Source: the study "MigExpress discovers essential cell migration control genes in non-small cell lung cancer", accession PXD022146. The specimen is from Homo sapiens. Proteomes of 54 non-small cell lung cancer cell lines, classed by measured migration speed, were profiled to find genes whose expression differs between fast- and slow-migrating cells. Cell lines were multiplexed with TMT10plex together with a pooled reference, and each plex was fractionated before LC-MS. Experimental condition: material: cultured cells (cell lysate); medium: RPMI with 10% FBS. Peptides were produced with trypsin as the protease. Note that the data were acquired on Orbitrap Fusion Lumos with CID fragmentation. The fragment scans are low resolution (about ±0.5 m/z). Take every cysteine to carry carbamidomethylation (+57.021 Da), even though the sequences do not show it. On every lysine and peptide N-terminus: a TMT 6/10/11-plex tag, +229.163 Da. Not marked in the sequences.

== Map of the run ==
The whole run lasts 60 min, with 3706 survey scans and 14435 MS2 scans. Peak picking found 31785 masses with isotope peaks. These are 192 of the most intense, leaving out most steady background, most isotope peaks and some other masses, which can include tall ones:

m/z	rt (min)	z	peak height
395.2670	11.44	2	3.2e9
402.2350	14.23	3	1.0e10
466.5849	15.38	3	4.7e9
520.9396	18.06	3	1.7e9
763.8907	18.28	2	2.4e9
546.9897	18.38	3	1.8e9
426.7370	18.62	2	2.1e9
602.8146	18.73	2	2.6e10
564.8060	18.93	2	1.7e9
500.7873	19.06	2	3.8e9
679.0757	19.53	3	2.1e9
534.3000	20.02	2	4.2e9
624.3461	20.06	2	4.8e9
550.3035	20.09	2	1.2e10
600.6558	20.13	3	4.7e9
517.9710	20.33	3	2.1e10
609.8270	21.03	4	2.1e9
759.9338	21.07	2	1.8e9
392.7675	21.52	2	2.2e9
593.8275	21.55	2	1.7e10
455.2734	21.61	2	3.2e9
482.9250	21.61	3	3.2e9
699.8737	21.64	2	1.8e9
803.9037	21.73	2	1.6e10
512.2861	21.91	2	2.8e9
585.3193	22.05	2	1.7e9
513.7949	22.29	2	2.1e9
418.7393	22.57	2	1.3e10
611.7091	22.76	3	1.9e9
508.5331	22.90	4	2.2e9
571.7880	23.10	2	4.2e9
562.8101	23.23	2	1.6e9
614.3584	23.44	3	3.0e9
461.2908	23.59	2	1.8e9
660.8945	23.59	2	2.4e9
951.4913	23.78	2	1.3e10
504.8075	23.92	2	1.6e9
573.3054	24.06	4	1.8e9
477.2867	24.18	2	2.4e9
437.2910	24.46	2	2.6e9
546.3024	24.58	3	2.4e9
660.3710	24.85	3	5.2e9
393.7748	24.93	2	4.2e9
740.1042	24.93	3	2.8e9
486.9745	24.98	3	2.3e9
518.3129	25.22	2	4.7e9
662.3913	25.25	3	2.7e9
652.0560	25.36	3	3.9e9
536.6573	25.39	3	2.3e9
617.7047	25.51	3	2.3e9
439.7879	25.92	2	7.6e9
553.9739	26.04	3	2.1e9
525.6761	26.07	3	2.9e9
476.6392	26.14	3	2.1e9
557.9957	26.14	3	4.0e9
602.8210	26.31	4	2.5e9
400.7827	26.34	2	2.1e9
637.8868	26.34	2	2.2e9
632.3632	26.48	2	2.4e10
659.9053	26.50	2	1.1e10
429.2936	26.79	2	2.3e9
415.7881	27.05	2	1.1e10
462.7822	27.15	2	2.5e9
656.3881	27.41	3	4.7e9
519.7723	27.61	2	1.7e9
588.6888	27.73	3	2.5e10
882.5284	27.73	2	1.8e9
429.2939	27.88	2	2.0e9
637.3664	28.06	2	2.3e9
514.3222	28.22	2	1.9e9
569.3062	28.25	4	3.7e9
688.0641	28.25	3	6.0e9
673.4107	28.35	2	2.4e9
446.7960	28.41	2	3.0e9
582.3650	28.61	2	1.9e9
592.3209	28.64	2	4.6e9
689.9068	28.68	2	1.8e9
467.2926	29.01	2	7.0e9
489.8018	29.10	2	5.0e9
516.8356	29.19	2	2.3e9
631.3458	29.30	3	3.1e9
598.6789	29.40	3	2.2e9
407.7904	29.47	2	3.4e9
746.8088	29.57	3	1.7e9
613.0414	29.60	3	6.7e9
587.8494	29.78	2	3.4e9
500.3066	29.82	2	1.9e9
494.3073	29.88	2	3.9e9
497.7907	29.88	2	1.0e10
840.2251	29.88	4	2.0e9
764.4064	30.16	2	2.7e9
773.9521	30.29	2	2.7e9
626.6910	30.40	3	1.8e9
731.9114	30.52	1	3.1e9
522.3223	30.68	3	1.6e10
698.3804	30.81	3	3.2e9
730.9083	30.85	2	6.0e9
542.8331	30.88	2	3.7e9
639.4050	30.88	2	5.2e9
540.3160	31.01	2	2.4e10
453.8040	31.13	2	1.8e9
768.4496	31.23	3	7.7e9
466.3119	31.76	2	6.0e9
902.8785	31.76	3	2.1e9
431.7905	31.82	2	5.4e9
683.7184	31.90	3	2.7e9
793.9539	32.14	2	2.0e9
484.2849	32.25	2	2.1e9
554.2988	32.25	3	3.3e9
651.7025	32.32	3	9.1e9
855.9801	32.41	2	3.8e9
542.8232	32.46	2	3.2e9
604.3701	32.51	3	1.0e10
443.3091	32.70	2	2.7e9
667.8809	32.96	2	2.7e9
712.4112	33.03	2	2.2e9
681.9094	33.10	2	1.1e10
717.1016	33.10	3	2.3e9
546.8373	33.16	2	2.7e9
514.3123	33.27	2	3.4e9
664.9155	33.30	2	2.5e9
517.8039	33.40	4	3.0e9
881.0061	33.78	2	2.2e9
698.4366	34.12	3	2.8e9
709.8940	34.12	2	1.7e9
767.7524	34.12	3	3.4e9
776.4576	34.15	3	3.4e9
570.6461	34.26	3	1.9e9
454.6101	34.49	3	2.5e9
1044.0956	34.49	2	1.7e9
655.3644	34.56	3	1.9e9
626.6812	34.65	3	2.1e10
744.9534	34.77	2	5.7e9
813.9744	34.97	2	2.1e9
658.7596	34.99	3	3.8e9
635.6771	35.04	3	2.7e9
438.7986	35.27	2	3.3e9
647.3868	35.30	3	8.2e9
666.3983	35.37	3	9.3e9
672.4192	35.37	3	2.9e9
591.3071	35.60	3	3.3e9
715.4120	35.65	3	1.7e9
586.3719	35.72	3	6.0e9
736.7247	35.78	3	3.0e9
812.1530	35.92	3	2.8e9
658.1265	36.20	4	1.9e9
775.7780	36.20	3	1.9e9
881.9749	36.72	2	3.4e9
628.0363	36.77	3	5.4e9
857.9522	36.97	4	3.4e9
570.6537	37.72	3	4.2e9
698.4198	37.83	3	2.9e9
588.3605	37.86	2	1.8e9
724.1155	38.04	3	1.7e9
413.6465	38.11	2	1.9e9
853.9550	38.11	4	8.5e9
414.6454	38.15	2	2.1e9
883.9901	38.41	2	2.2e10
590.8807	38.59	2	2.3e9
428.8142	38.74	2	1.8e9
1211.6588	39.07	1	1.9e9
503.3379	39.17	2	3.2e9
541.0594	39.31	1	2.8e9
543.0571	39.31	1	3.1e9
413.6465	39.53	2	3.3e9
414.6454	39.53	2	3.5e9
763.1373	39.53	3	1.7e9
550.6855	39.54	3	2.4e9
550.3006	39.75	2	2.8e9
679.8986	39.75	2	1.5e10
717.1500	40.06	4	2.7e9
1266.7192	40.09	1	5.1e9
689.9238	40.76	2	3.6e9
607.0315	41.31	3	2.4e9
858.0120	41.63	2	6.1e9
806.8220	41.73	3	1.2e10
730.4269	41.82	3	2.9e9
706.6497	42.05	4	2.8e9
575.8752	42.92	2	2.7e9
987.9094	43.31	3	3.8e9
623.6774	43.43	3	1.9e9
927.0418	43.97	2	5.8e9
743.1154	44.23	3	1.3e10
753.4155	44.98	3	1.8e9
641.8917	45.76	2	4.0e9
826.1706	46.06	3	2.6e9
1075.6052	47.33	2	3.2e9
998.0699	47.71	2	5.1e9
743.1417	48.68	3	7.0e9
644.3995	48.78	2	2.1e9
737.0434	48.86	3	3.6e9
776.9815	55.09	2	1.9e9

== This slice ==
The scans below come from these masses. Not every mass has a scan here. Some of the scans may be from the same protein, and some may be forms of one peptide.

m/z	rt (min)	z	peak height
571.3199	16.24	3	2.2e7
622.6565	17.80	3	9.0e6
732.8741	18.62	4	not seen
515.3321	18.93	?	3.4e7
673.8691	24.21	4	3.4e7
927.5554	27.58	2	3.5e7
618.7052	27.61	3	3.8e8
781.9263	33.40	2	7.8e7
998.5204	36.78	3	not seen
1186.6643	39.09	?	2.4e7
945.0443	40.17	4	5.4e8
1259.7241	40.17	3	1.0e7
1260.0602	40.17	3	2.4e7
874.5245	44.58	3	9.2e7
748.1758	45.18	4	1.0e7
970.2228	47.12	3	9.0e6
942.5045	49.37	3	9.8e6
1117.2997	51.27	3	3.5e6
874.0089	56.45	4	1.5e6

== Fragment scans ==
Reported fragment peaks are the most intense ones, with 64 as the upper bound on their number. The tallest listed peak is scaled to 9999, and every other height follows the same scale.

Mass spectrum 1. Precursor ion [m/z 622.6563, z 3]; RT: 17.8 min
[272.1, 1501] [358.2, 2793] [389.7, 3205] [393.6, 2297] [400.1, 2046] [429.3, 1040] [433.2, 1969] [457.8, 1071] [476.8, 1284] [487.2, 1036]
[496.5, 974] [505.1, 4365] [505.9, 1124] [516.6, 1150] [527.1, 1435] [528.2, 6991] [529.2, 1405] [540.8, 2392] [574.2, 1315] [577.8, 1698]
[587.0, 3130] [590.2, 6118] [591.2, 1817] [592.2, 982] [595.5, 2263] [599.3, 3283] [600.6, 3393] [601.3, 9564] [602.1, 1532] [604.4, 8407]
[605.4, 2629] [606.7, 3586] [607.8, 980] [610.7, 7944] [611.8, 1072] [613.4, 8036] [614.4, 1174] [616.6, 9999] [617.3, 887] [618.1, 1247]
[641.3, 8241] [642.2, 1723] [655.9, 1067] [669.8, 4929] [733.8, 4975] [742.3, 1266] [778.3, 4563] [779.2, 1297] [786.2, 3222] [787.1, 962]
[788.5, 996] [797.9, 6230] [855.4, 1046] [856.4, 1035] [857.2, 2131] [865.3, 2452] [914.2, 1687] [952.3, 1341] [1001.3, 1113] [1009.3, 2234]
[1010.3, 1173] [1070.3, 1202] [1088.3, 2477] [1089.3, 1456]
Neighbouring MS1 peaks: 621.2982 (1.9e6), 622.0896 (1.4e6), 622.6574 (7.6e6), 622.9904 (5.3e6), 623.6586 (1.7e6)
Assignments: 272.1 y2, 389.7 y6^2, 400.1 y3, 433.2 y7^2, 457.8 b7^2, 476.8 y8^2, 505.1 b2 or y9^2, 528.2 y4, 529.2 y4 iso1, 540.8 y10^2, 590.2 a3, 604.4 b10-H2O^2, 613.4 b10^2, 616.6 prec-H2O^3, 618.1 b3, 641.3 y5, 642.2 y5 iso1, 669.8 b11^2, 733.8 b12^2, 778.3 y6, 779.2 y6 iso1, 786.2 b5, 787.1 b5 iso1, 797.9 b13^2, 857.2 b6, 865.3 y7, 914.2 b7, 952.3 y8, 1001.3 b8, 1088.3 b9, 1089.3 b9 iso1
Proposed peptides:
1. DCLPAAGSSHLQQPR 0.99

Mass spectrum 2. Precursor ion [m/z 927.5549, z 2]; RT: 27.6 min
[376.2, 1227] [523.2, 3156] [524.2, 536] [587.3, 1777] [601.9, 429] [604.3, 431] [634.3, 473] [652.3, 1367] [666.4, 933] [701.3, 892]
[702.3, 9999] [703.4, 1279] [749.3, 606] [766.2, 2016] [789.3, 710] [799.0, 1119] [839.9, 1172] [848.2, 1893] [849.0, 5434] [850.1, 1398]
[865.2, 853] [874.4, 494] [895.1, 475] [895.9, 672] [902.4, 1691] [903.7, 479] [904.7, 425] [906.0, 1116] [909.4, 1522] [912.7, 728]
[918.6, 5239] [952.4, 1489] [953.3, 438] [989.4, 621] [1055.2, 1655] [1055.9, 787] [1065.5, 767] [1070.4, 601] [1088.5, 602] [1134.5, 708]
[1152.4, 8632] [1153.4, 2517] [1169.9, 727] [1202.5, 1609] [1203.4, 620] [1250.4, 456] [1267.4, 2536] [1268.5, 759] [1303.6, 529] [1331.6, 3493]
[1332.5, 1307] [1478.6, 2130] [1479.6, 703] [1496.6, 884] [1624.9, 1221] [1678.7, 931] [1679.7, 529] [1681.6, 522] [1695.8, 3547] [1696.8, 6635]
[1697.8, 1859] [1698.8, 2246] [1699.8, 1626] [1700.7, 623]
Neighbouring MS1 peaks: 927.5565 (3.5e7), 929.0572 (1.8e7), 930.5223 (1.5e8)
Assignments: 376.2 y1, 523.2 y2, 524.2 y2 iso1, 587.3 b1, 652.3 y3, 666.4 b8^2, 702.3 b2, 703.4 b2 iso1, 749.3 y4-NH3, 766.2 y4, 789.3 b3, 848.2 y5-NH3, 865.2 y5, 874.4 a4, 902.4 b4, 918.6 prec-H2O^2, 952.4 y6, 953.3 y6 iso1, 989.4 b5, 1065.5 y7, 1070.4 b6-H2O, 1088.5 b6, 1134.5 y8-H2O, 1152.4 y8, 1153.4 y8 iso1, 1202.5 b7, 1203.4 b7 iso1, 1250.4 y9-NH3, 1267.4 y9, 1268.5 y9 iso1, 1303.6 a8, 1331.6 b8, 1332.5 b8 iso1, 1478.6 b9, 1479.6 b9 iso1
Proposed peptides:
1. KDSLSVNEFK 0.99

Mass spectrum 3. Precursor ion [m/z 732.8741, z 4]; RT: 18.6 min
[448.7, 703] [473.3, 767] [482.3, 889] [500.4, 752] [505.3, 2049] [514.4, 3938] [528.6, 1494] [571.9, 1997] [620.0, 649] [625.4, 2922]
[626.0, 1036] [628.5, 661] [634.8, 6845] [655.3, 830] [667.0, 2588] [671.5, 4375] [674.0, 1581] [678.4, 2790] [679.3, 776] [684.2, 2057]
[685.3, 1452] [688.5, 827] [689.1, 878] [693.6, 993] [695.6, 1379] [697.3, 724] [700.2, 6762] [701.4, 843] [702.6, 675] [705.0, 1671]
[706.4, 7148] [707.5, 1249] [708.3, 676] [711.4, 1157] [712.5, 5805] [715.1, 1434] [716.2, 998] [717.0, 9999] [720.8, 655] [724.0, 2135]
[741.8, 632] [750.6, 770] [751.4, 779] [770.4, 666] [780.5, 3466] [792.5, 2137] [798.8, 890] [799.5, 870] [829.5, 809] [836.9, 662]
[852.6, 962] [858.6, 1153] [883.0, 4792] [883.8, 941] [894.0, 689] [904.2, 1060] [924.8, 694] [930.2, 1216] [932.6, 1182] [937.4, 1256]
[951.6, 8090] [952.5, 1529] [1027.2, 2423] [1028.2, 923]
Assignments: 514.4 y10^2, 571.9 b6^2, 634.8 b14^3, 667.0 y13^2 or b15^3, 705.0 y6, 706.4 b9^2, 770.4 b10^2, 780.5 b19^3, 798.8 b11^2, 883.0 b13^2, 894.0 y18^2, 930.2 y9, 951.6 b14^2, 1027.2 y10, 1028.2 y10 iso1
Proposed peptides:
1. LQGQKEPGDQGPAHPPGADM[+15.9949]SHSL 0.98

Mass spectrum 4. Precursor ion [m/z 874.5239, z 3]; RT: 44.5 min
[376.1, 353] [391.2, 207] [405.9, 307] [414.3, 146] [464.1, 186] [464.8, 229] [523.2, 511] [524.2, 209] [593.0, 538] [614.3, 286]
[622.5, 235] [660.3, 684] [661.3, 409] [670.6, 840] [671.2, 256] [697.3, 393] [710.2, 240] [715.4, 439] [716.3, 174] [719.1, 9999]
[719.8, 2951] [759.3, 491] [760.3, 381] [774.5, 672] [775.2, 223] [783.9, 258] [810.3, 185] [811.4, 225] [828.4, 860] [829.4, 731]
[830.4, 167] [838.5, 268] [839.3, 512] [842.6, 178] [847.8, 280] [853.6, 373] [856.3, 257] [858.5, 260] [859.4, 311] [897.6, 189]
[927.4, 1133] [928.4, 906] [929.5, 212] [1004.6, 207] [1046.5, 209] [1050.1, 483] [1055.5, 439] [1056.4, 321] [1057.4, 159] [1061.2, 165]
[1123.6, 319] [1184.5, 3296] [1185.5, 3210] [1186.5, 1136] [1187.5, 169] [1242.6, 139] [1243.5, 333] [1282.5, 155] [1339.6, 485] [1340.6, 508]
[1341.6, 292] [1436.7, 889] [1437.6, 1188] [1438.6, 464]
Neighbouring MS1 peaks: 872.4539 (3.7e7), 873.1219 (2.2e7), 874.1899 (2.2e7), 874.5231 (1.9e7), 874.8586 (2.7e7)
Assignments: 376.1 y1, 523.2 y2, 524.2 y2 iso1, 614.3 b4, 660.3 y3, 697.3 b5-H2O, 715.4 b5, 716.3 b5 iso1, 719.1 y11^2, 759.3 y4, 828.4 b6, 847.8 y13^2, 858.5 y5, 927.4 b7, 1004.6 y16^2, 1046.5 y7, 1050.1 b18^2, 1123.6 b19^2, 1242.6 y9, 1282.5 b10, 1339.6 y10, 1340.6 y10 iso1, 1436.7 y11
Proposed peptides:
1. ALSITLVQ[+0.9840]EPPPVSTVVHFK 0.50
2. ALSITLVQEPPPVSTVVHFK as its M+1 isotope 0.10

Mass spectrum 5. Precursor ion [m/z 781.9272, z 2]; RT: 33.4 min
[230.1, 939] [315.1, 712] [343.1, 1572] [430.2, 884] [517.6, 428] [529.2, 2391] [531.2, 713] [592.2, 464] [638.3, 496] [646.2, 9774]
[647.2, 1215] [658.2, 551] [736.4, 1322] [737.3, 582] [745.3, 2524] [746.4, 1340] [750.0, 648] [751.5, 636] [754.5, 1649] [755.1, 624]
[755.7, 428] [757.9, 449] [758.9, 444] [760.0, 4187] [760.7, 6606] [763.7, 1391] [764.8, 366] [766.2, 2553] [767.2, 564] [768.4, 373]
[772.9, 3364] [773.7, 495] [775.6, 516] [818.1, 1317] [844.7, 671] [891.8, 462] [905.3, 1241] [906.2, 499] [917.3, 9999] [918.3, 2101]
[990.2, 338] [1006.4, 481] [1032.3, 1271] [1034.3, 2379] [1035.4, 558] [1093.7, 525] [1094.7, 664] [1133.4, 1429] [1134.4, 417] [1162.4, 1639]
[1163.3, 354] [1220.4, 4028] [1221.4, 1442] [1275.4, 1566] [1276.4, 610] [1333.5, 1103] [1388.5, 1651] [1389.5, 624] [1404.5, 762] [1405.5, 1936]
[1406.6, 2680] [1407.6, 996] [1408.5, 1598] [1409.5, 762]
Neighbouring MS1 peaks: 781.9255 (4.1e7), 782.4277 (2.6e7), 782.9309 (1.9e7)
Assignments: 315.1 a1, 343.1 b1, 430.2 b2, 529.2 y4, 531.2 b3, 646.2 b4, 647.2 b4 iso1, 658.2 y5, 745.3 b5, 746.4 b5 iso1, 772.9 prec-H2O^2, 818.1 y6, 905.3 b6, 906.2 b6 iso1, 917.3 y7, 918.3 y7 iso1, 1032.3 y8, 1034.3 b7, 1035.4 b7 iso1, 1133.4 y9, 1162.4 b8, 1163.3 b8 iso1, 1220.4 y10, 1221.4 y10 iso1, 1275.4 b9, 1276.4 b9 iso1, 1388.5 b10, 1389.5 b10 iso1
Proposed peptides:
1. LSTDVCEQILR 0.99

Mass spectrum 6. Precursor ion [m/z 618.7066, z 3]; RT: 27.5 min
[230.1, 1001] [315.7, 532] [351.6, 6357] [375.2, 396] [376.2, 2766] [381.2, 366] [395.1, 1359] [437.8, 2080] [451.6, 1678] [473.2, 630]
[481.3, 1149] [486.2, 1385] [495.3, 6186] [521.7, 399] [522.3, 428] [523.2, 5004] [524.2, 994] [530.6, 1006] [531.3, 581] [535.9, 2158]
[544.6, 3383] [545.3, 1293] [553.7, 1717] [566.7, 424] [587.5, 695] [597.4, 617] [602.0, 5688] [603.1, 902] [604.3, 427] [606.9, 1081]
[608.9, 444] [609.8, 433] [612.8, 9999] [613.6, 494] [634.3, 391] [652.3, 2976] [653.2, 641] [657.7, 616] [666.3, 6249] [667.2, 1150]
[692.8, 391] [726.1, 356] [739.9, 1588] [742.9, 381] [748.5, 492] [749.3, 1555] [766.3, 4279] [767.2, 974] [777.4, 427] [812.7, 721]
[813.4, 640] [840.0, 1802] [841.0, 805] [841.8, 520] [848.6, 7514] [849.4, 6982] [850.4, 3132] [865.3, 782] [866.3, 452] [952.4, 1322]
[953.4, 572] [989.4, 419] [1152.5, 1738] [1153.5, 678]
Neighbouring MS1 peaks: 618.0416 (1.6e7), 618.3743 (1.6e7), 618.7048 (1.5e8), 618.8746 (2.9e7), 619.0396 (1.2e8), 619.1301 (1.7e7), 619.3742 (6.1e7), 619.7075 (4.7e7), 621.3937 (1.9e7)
The same neutral mass as scan 2, at another charge and at about the same time. Shared peaks include that scan's b8^2, y1, y2, y3, y4, y5, y6 and y8.
Assignments: 351.6 b2^2, 376.2 y1, 395.1 b3^2, 451.6 b4^2, 486.2 b5-H2O^2, 495.3 b5^2, 523.2 y2, 524.2 y2 iso1, 535.9 b6-H2O^2, 544.6 b6^2, 602.0 b7^2, 612.8 prec-H2O^3, 652.3 y3, 653.2 y3 iso1, 666.3 b8^2, 739.9 b9^2, 749.3 y4-NH3, 766.3 y4, 767.2 y4 iso1, 865.3 y5, 866.3 y5 iso1, 952.4 y6, 953.4 y6 iso1, 989.4 b5, 1152.5 y8, 1153.5 y8 iso1
Proposed peptides:
1. KDSLSVNEFK 0.99

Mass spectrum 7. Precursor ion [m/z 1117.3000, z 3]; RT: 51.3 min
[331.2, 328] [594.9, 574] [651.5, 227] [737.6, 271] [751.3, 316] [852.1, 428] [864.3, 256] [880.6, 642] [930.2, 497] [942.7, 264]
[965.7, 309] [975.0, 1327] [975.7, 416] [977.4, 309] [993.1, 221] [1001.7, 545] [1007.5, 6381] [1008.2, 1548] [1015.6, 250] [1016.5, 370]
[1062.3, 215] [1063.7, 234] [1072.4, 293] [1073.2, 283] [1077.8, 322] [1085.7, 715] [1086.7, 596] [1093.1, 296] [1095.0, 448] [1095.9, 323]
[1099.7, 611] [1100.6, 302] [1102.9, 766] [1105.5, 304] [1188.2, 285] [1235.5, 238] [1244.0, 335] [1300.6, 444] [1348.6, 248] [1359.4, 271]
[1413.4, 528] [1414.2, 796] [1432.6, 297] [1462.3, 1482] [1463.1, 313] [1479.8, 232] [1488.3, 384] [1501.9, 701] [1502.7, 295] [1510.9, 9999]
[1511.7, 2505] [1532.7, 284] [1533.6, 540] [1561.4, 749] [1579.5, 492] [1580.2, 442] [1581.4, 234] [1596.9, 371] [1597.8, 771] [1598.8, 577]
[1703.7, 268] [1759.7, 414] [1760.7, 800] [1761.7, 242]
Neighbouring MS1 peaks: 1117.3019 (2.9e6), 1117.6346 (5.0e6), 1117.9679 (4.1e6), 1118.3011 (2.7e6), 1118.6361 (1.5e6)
Assignments: 331.2 b1, 751.3 b5, 852.1 y15^2, 880.6 y16^2, 930.2 y17^2, 965.7 y18^2, 975.0 y27^3, 1007.5 y28^3, 1105.5 b8, 1413.4 y26^2, 1462.3 y27^2, 1532.7 y13
Proposed peptides:
1. TPPPELLQTLTAVGGIGQLTAAKEESGGR 0.99

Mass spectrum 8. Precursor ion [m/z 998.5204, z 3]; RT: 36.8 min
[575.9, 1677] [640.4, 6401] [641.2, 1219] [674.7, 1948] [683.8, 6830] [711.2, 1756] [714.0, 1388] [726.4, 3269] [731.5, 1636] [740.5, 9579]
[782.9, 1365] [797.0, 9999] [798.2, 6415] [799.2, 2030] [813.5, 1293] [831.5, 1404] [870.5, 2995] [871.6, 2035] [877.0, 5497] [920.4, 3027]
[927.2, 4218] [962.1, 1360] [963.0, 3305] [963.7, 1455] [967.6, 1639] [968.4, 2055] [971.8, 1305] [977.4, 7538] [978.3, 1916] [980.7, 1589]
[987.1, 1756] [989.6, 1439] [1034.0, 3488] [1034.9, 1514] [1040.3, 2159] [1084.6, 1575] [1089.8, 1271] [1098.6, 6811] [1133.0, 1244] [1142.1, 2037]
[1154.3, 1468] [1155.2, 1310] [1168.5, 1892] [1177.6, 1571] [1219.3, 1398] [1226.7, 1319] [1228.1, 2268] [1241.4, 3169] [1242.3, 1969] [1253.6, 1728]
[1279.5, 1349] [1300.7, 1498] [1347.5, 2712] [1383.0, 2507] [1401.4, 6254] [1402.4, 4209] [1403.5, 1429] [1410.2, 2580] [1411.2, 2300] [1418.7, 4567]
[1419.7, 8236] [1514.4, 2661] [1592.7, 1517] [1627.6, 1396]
Assignments: 575.9 b6^2, 640.4 b7^2, 683.8 b8^2, 711.2 y6, 740.5 b9^2, 797.0 b10^2, 798.2 y7, 799.2 y7 iso1, 877.0 b11^2, 920.4 b12^2, 927.2 y8, 968.4 b13-H2O^2, 977.4 b13^2, 1034.0 b14^2, 1040.3 y9, 1098.6 b15^2, 1133.0 b16-H2O^2, 1142.1 b16^2, 1154.3 y10, 1155.2 y10 iso1, 1168.5 b17-H2O^2, 1177.6 b17^2, 1228.1 b18^2, 1241.4 y11, 1242.3 y11 iso1, 1279.5 b7, 1300.7 b19-H2O^2, 1347.5 y21^2, 1401.4 y12, 1402.4 y12 iso1, 1410.2 b21^2, 1514.4 y13, 1592.7 b10, 1627.6 y14
Proposed peptides:
1. AIEKYSESLLCSNLESATYSNR 0.99

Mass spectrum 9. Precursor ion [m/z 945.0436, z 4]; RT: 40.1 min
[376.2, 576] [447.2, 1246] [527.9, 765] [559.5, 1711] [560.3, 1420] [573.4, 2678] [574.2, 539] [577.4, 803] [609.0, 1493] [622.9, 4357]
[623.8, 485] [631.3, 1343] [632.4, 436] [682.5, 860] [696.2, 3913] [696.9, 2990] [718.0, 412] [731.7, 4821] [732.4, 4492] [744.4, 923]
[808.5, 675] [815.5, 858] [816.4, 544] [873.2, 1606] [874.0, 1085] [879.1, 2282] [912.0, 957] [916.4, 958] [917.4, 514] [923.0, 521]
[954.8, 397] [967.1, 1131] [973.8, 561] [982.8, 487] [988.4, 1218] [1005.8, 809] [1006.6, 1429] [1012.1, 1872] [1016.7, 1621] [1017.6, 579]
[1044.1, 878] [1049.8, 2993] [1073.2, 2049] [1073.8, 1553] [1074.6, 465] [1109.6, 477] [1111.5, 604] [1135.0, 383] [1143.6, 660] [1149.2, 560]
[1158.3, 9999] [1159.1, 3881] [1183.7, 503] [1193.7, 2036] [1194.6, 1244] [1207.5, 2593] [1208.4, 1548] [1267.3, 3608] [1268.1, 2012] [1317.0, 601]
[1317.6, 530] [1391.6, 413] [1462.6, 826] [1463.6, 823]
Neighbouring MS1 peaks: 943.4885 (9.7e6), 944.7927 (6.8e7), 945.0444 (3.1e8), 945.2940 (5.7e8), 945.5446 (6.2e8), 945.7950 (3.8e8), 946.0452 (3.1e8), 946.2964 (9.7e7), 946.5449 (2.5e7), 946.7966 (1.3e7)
Assignments: 376.2 y1, 447.2 y2, 559.5 a1, 573.4 b6^2, 622.9 b7^2, 631.3 y4, 632.4 y4 iso1, 682.5 b2-H2O, 696.2 b8^2, 731.7 b9^2, 744.4 y5, 808.5 y11^2, 815.5 y6, 816.4 y6 iso1, 879.1 b18^3, 912.0 b19^3, 916.4 y7 or y13^2, 923.0 b13^2, 954.8 b20^3, 967.1 y14^2, 973.8 b14^2, 988.4 b21^3, 1012.1 b22^3, 1016.7 y15^2, 1049.8 b23^3, 1109.6 y17^2, 1143.6 y9, 1149.2 y18-H2O^2, 1158.3 y18^2, 1193.7 y19^2, 1267.3 y20^2, 1317.0 y21^2, 1317.6 b18^2, 1391.6 b8, 1462.6 b9, 1463.6 b9 iso1
Proposed peptides:
1. KLGNNCVFAPADVTSEKDVQTALALAK 0.99

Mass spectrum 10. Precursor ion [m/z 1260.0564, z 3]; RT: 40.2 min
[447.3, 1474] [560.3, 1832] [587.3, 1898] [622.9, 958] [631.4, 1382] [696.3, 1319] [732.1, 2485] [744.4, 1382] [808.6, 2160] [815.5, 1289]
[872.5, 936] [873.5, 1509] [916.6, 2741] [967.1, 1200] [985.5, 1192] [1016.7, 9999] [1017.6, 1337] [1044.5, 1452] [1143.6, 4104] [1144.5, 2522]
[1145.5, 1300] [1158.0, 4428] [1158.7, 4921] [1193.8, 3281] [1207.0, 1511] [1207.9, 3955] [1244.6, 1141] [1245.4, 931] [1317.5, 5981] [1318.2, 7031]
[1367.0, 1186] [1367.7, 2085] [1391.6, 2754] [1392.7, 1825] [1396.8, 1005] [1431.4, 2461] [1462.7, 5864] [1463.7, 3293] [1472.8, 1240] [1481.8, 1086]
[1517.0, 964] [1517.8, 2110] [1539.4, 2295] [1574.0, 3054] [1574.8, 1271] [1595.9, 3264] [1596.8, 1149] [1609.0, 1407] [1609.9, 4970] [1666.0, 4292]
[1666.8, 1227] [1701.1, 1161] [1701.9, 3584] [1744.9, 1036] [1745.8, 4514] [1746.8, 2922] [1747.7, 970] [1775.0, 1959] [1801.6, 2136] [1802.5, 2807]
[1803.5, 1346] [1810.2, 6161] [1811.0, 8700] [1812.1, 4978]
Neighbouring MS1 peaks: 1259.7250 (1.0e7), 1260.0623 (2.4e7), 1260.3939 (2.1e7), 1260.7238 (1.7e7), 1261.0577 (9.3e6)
Assignments: 447.3 y2, 560.3 y3, 587.3 b1, 622.9 b7^2, 631.4 y4, 696.3 b8^2, 732.1 b9^2, 744.4 y5, 808.6 y11^2, 815.5 y6, 873.5 b12^2 or y12^2, 916.6 y7 or y13^2, 967.1 y14^2, 985.5 b5, 1016.7 y15^2, 1044.5 y8, 1143.6 y9, 1144.5 y9 iso1, 1158.7 y18^2, 1193.8 y19^2, 1244.6 b7, 1245.4 b7 iso1, 1318.2 b18^2, 1367.0 b19^2, 1391.6 b8, 1392.7 b8 iso1, 1396.8 y22^2, 1431.4 b20^2, 1462.7 b9, 1463.7 b9 iso1, 1472.8 b21-H2O^2, 1481.8 b21^2, 1539.4 y25^2, 1574.0 b23^2, 1595.9 y26^2, 1666.0 b25^2, 1701.1 b26^2, 1744.9 y12, 1745.8 b12, 1746.8 b12 iso1
Proposed peptides:
1. KLGNNCVFAPADVTSEKDVQTALALAK as its M+1 isotope 0.85

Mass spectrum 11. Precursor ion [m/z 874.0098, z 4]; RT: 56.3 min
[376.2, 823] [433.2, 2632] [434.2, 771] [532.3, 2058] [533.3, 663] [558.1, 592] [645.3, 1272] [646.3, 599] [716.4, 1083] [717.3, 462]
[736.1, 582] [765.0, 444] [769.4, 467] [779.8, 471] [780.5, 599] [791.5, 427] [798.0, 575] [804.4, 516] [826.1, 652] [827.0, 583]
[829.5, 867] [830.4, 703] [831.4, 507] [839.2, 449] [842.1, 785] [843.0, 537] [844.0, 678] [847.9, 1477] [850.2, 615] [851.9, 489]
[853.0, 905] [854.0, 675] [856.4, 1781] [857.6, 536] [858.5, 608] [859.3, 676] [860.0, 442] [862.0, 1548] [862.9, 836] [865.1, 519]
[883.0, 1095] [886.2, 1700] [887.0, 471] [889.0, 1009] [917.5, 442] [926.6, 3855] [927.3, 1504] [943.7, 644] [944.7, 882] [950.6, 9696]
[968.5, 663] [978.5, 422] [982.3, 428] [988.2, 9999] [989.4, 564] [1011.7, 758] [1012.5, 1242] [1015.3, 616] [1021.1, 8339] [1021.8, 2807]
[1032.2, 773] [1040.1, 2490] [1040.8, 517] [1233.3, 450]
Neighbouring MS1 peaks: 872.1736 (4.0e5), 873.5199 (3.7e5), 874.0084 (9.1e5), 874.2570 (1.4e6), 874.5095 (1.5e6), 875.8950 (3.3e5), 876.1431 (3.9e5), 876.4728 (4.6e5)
Assignments: 376.2 y1, 433.2 y2, 434.2 y2 iso1, 532.3 y3, 533.3 y3 iso1, 645.3 y4, 646.3 y4 iso1, 716.4 y5, 717.3 y5 iso1, 804.4 b13^2, 829.5 y6, 853.0 b14-H2O^2, 862.0 b14^2, 886.2 y13^2, 889.0 b21^3, 926.6 b22^3, 943.7 y14^2, 950.6 b23^3, 988.2 b24^3, 1021.1 b25^3, 1040.1 b26^3
Proposed peptides:
1. VMGALNTVVENLHDPDKVSSVLALVGK 0.99

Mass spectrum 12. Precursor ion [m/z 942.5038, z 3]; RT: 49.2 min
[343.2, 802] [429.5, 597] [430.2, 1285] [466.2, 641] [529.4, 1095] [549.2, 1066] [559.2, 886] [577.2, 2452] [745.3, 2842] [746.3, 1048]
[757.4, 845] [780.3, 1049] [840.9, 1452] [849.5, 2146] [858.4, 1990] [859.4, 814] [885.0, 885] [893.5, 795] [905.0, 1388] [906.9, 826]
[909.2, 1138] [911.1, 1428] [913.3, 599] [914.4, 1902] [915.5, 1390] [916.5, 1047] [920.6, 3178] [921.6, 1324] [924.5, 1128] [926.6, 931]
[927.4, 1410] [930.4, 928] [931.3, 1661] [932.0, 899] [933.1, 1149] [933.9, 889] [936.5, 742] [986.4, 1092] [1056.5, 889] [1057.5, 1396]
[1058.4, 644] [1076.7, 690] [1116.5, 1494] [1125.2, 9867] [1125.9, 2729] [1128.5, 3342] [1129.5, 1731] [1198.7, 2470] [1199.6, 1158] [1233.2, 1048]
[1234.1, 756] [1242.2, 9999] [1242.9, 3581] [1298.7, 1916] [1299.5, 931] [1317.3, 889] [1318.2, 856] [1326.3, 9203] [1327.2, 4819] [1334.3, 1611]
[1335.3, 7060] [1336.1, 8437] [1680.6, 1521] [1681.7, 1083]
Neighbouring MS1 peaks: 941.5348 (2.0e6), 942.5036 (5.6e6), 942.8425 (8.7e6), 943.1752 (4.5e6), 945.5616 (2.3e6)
Assignments: 343.2 b1, 430.2 b2, 466.2 y7^2, 529.4 b8^2, 549.2 a3, 559.2 b3-H2O, 577.2 b3, 745.3 b5, 746.3 b5 iso1, 757.4 y12^2, 849.5 y14^2, 858.4 b6, 859.4 b6 iso1, 885.0 y15^2, 913.3 y7-H2O, 914.4 y7-NH3, 915.5 y7-NH3 iso1, 920.6 y16^2, 931.3 y7, 936.5 prec-H2O^3, 986.4 b7, 1057.5 b8, 1058.4 b8 iso1, 1076.7 y19^2, 1125.2 y20^2, 1128.5 b9, 1129.5 b9 iso1, 1198.7 y21^2, 1233.2 y22-H2O^2, 1242.2 y22^2, 1317.3 b22-H2O^2, 1326.3 b22^2
Proposed peptides:
1. ISFPAIQAAPSFSNSFPQIFRDR 0.99

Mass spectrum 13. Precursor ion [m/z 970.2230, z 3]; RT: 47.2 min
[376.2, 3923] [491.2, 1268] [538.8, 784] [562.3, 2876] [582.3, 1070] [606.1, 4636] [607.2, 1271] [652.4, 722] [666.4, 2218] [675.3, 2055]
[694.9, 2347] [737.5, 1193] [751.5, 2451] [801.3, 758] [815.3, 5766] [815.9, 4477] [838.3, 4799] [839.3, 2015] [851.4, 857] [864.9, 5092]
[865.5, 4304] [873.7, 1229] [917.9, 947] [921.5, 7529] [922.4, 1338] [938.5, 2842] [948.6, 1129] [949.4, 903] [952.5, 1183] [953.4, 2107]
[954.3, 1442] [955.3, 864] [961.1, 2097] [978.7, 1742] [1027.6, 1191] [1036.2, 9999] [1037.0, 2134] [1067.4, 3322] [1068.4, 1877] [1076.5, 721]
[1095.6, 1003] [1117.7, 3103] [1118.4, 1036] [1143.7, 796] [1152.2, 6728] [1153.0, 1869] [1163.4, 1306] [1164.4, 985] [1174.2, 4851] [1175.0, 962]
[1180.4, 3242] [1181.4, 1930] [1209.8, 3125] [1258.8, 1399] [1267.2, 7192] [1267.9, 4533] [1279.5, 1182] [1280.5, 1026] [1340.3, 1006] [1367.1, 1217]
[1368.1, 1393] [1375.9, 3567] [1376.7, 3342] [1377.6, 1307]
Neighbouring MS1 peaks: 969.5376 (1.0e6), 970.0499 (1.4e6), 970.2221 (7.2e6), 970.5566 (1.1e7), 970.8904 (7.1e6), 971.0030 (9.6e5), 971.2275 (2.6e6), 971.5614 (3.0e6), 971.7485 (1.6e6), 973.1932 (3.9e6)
Assignments: 376.2 y1, 491.2 y2 or b3, 538.8 b6^2, 562.3 y3, 582.3 b7^2, 606.1 b4, 607.2 b4 iso1, 666.4 b9^2, 675.3 y4, 694.9 b10^2, 751.5 b11^2, 815.3 b12^2, 838.3 y5, 839.3 y5 iso1, 864.9 b13^2, 873.7 y14^2, 921.5 b14^2, 953.4 y6, 954.3 y6 iso1, 978.7 b15^2, 1036.2 b16^2, 1067.4 y7, 1068.4 y7 iso1, 1076.5 b6, 1095.6 y16^2, 1117.7 b17^2, 1152.2 y17^2, 1163.4 b7 or y8-NH3, 1174.2 b18^2, 1180.4 y8, 1181.4 y8 iso1, 1209.8 y18^2 or b19^2, 1267.2 b20^2, 1279.5 y9, 1280.5 y9 iso1
Proposed peptides:
1. GFGDLKSPAGLQVLNDYLADK 0.99

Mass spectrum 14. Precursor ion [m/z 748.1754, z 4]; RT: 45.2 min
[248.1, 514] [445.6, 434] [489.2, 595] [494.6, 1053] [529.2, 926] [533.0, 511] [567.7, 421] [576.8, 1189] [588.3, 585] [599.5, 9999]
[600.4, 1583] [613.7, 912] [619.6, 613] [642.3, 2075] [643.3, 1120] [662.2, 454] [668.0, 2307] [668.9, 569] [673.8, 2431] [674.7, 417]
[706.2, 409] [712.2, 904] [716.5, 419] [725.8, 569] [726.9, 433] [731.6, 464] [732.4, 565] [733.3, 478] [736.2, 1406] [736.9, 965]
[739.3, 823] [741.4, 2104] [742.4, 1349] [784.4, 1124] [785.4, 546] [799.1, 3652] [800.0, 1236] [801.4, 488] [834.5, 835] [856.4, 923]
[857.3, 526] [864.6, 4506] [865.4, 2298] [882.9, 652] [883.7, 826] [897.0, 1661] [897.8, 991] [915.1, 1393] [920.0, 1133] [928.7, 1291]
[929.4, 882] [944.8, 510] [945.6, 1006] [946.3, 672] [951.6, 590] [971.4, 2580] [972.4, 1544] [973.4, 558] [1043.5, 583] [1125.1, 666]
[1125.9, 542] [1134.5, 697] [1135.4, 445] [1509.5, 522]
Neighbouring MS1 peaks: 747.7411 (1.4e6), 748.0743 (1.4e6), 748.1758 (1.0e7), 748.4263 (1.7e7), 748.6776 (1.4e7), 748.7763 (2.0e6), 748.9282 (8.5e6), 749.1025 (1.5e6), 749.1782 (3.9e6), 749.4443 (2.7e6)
Assignments: nothing assigned
Proposed peptides: unassigned

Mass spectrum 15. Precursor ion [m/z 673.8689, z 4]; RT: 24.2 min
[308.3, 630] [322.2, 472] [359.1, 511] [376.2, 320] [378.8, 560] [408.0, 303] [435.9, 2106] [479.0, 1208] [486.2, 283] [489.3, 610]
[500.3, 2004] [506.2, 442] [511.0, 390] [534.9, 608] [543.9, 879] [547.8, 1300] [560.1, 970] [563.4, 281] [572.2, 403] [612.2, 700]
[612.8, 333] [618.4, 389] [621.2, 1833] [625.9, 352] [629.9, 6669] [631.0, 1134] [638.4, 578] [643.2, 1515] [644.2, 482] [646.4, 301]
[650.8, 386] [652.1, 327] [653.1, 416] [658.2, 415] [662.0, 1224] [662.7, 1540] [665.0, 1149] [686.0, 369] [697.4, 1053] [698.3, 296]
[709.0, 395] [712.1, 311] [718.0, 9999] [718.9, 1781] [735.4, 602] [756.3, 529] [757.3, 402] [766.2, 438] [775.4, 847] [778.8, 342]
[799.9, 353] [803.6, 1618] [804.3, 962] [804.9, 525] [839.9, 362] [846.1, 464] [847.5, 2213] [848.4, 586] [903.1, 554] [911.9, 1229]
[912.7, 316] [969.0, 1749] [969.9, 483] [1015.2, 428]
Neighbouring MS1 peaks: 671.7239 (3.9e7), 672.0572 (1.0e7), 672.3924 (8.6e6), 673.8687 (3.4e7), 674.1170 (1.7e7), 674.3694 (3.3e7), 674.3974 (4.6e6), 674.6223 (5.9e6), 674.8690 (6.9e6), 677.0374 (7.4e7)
Assignments: 359.1 b1, 376.2 y1, 435.9 b5^2, 479.0 y9^3, 489.3 y2, 500.3 b6^2, 506.2 b2, 543.9 b7^2, 618.4 y3, 621.2 b9-H2O^2 or b9-NH3^2, 629.9 b9^2 or b13^3, 643.2 b3, 644.2 b3 iso1, 718.0 y9^2, 775.4 y10^2, 804.3 y11^2, 847.5 y12^2, 911.9 y13^2, 969.0 y14^2
Proposed peptides:
1. EFHLNESGDPSSKSTEIK 0.99

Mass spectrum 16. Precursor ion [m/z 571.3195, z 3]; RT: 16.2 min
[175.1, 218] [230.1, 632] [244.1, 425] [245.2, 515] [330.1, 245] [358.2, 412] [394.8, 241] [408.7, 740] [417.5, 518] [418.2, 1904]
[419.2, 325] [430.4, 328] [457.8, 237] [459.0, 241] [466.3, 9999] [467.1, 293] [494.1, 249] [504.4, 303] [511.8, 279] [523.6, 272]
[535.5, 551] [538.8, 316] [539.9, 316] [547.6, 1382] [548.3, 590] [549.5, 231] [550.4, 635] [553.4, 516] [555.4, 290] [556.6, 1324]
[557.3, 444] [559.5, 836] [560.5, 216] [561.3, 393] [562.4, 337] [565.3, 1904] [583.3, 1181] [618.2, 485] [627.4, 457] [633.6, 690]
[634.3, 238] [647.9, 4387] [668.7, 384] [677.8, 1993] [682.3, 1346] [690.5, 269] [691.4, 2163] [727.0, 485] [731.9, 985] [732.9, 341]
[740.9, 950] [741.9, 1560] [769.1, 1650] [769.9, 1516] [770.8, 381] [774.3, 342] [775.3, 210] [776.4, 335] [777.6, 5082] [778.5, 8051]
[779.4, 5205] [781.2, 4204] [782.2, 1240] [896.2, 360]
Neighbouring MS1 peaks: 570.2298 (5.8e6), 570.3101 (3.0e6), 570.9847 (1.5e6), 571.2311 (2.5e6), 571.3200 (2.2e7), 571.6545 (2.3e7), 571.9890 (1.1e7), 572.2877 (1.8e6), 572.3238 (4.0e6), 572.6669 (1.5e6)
Assignments: 175.1 y1, 358.2 b1, 418.2 y4, 419.2 y4 iso1, 466.3 b4^2, 547.6 b5^2 or y5, 565.3 prec-H2O^3, 583.3 b6^2, 627.4 y9^2, 647.9 b7^2, 677.8 y10^2, 682.3 b8-H2O^2, 691.4 b8^2, 731.9 b9-H2O^2, 740.9 b9^2, 781.2 y7, 782.2 y7 iso1
Proposed peptides:
1. QTKDYAESVGR 0.99

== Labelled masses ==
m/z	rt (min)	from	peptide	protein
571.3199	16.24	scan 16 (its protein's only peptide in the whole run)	QTKDYAESVGR	NCOA5 (rests on one peptide)
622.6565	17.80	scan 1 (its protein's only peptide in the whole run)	DCLPAAGSSHLQQPR	ITPKA (rests on one peptide)
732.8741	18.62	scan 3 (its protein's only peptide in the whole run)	LQGQKEPGDQGPAHPPGADM[+15.9949]SHSL	MRPS2 (rests on one peptide)
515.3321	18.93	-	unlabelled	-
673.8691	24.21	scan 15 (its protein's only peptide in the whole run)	EFHLNESGDPSSKSTEIK	SET (rests on one peptide)
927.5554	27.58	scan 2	KDSLSVNEFK	S100A13
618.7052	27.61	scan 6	KDSLSVNEFK	S100A13
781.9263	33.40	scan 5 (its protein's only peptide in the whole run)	LSTDVCEQILR	CARMIL1 (rests on one peptide)
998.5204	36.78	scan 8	AIEKYSESLLCSNLESATYSNR	TOMM34
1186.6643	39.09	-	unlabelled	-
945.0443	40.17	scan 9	KLGNNCVFAPADVTSEKDVQTALALAK	HSD17B10
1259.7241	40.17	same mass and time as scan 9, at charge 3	KLGNNCVFAPADVTSEKDVQTALALAK	HSD17B10
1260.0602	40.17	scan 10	KLGNNCVFAPADVTSEKDVQTALALAK as its M+1 isotope	HSD17B10
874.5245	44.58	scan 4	ALSITLVQ[+0.9840]EPPPVSTVVHFK (only a guess)	TNS3, if the peptide is right
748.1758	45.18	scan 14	unlabelled	-
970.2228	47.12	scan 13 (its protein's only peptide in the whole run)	GFGDLKSPAGLQVLNDYLADK	EEF1B2 (rests on one peptide)
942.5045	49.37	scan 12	ISFPAIQAAPSFSNSFPQIFRDR	WARS1
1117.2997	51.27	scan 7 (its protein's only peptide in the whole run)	TPPPELLQTLTAVGGIGQLTAAKEESGGR	HTT (rests on one peptide)
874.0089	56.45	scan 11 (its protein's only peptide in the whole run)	VMGALNTVVENLHDPDKVSSVLALVGK	CYGB (rests on one peptide)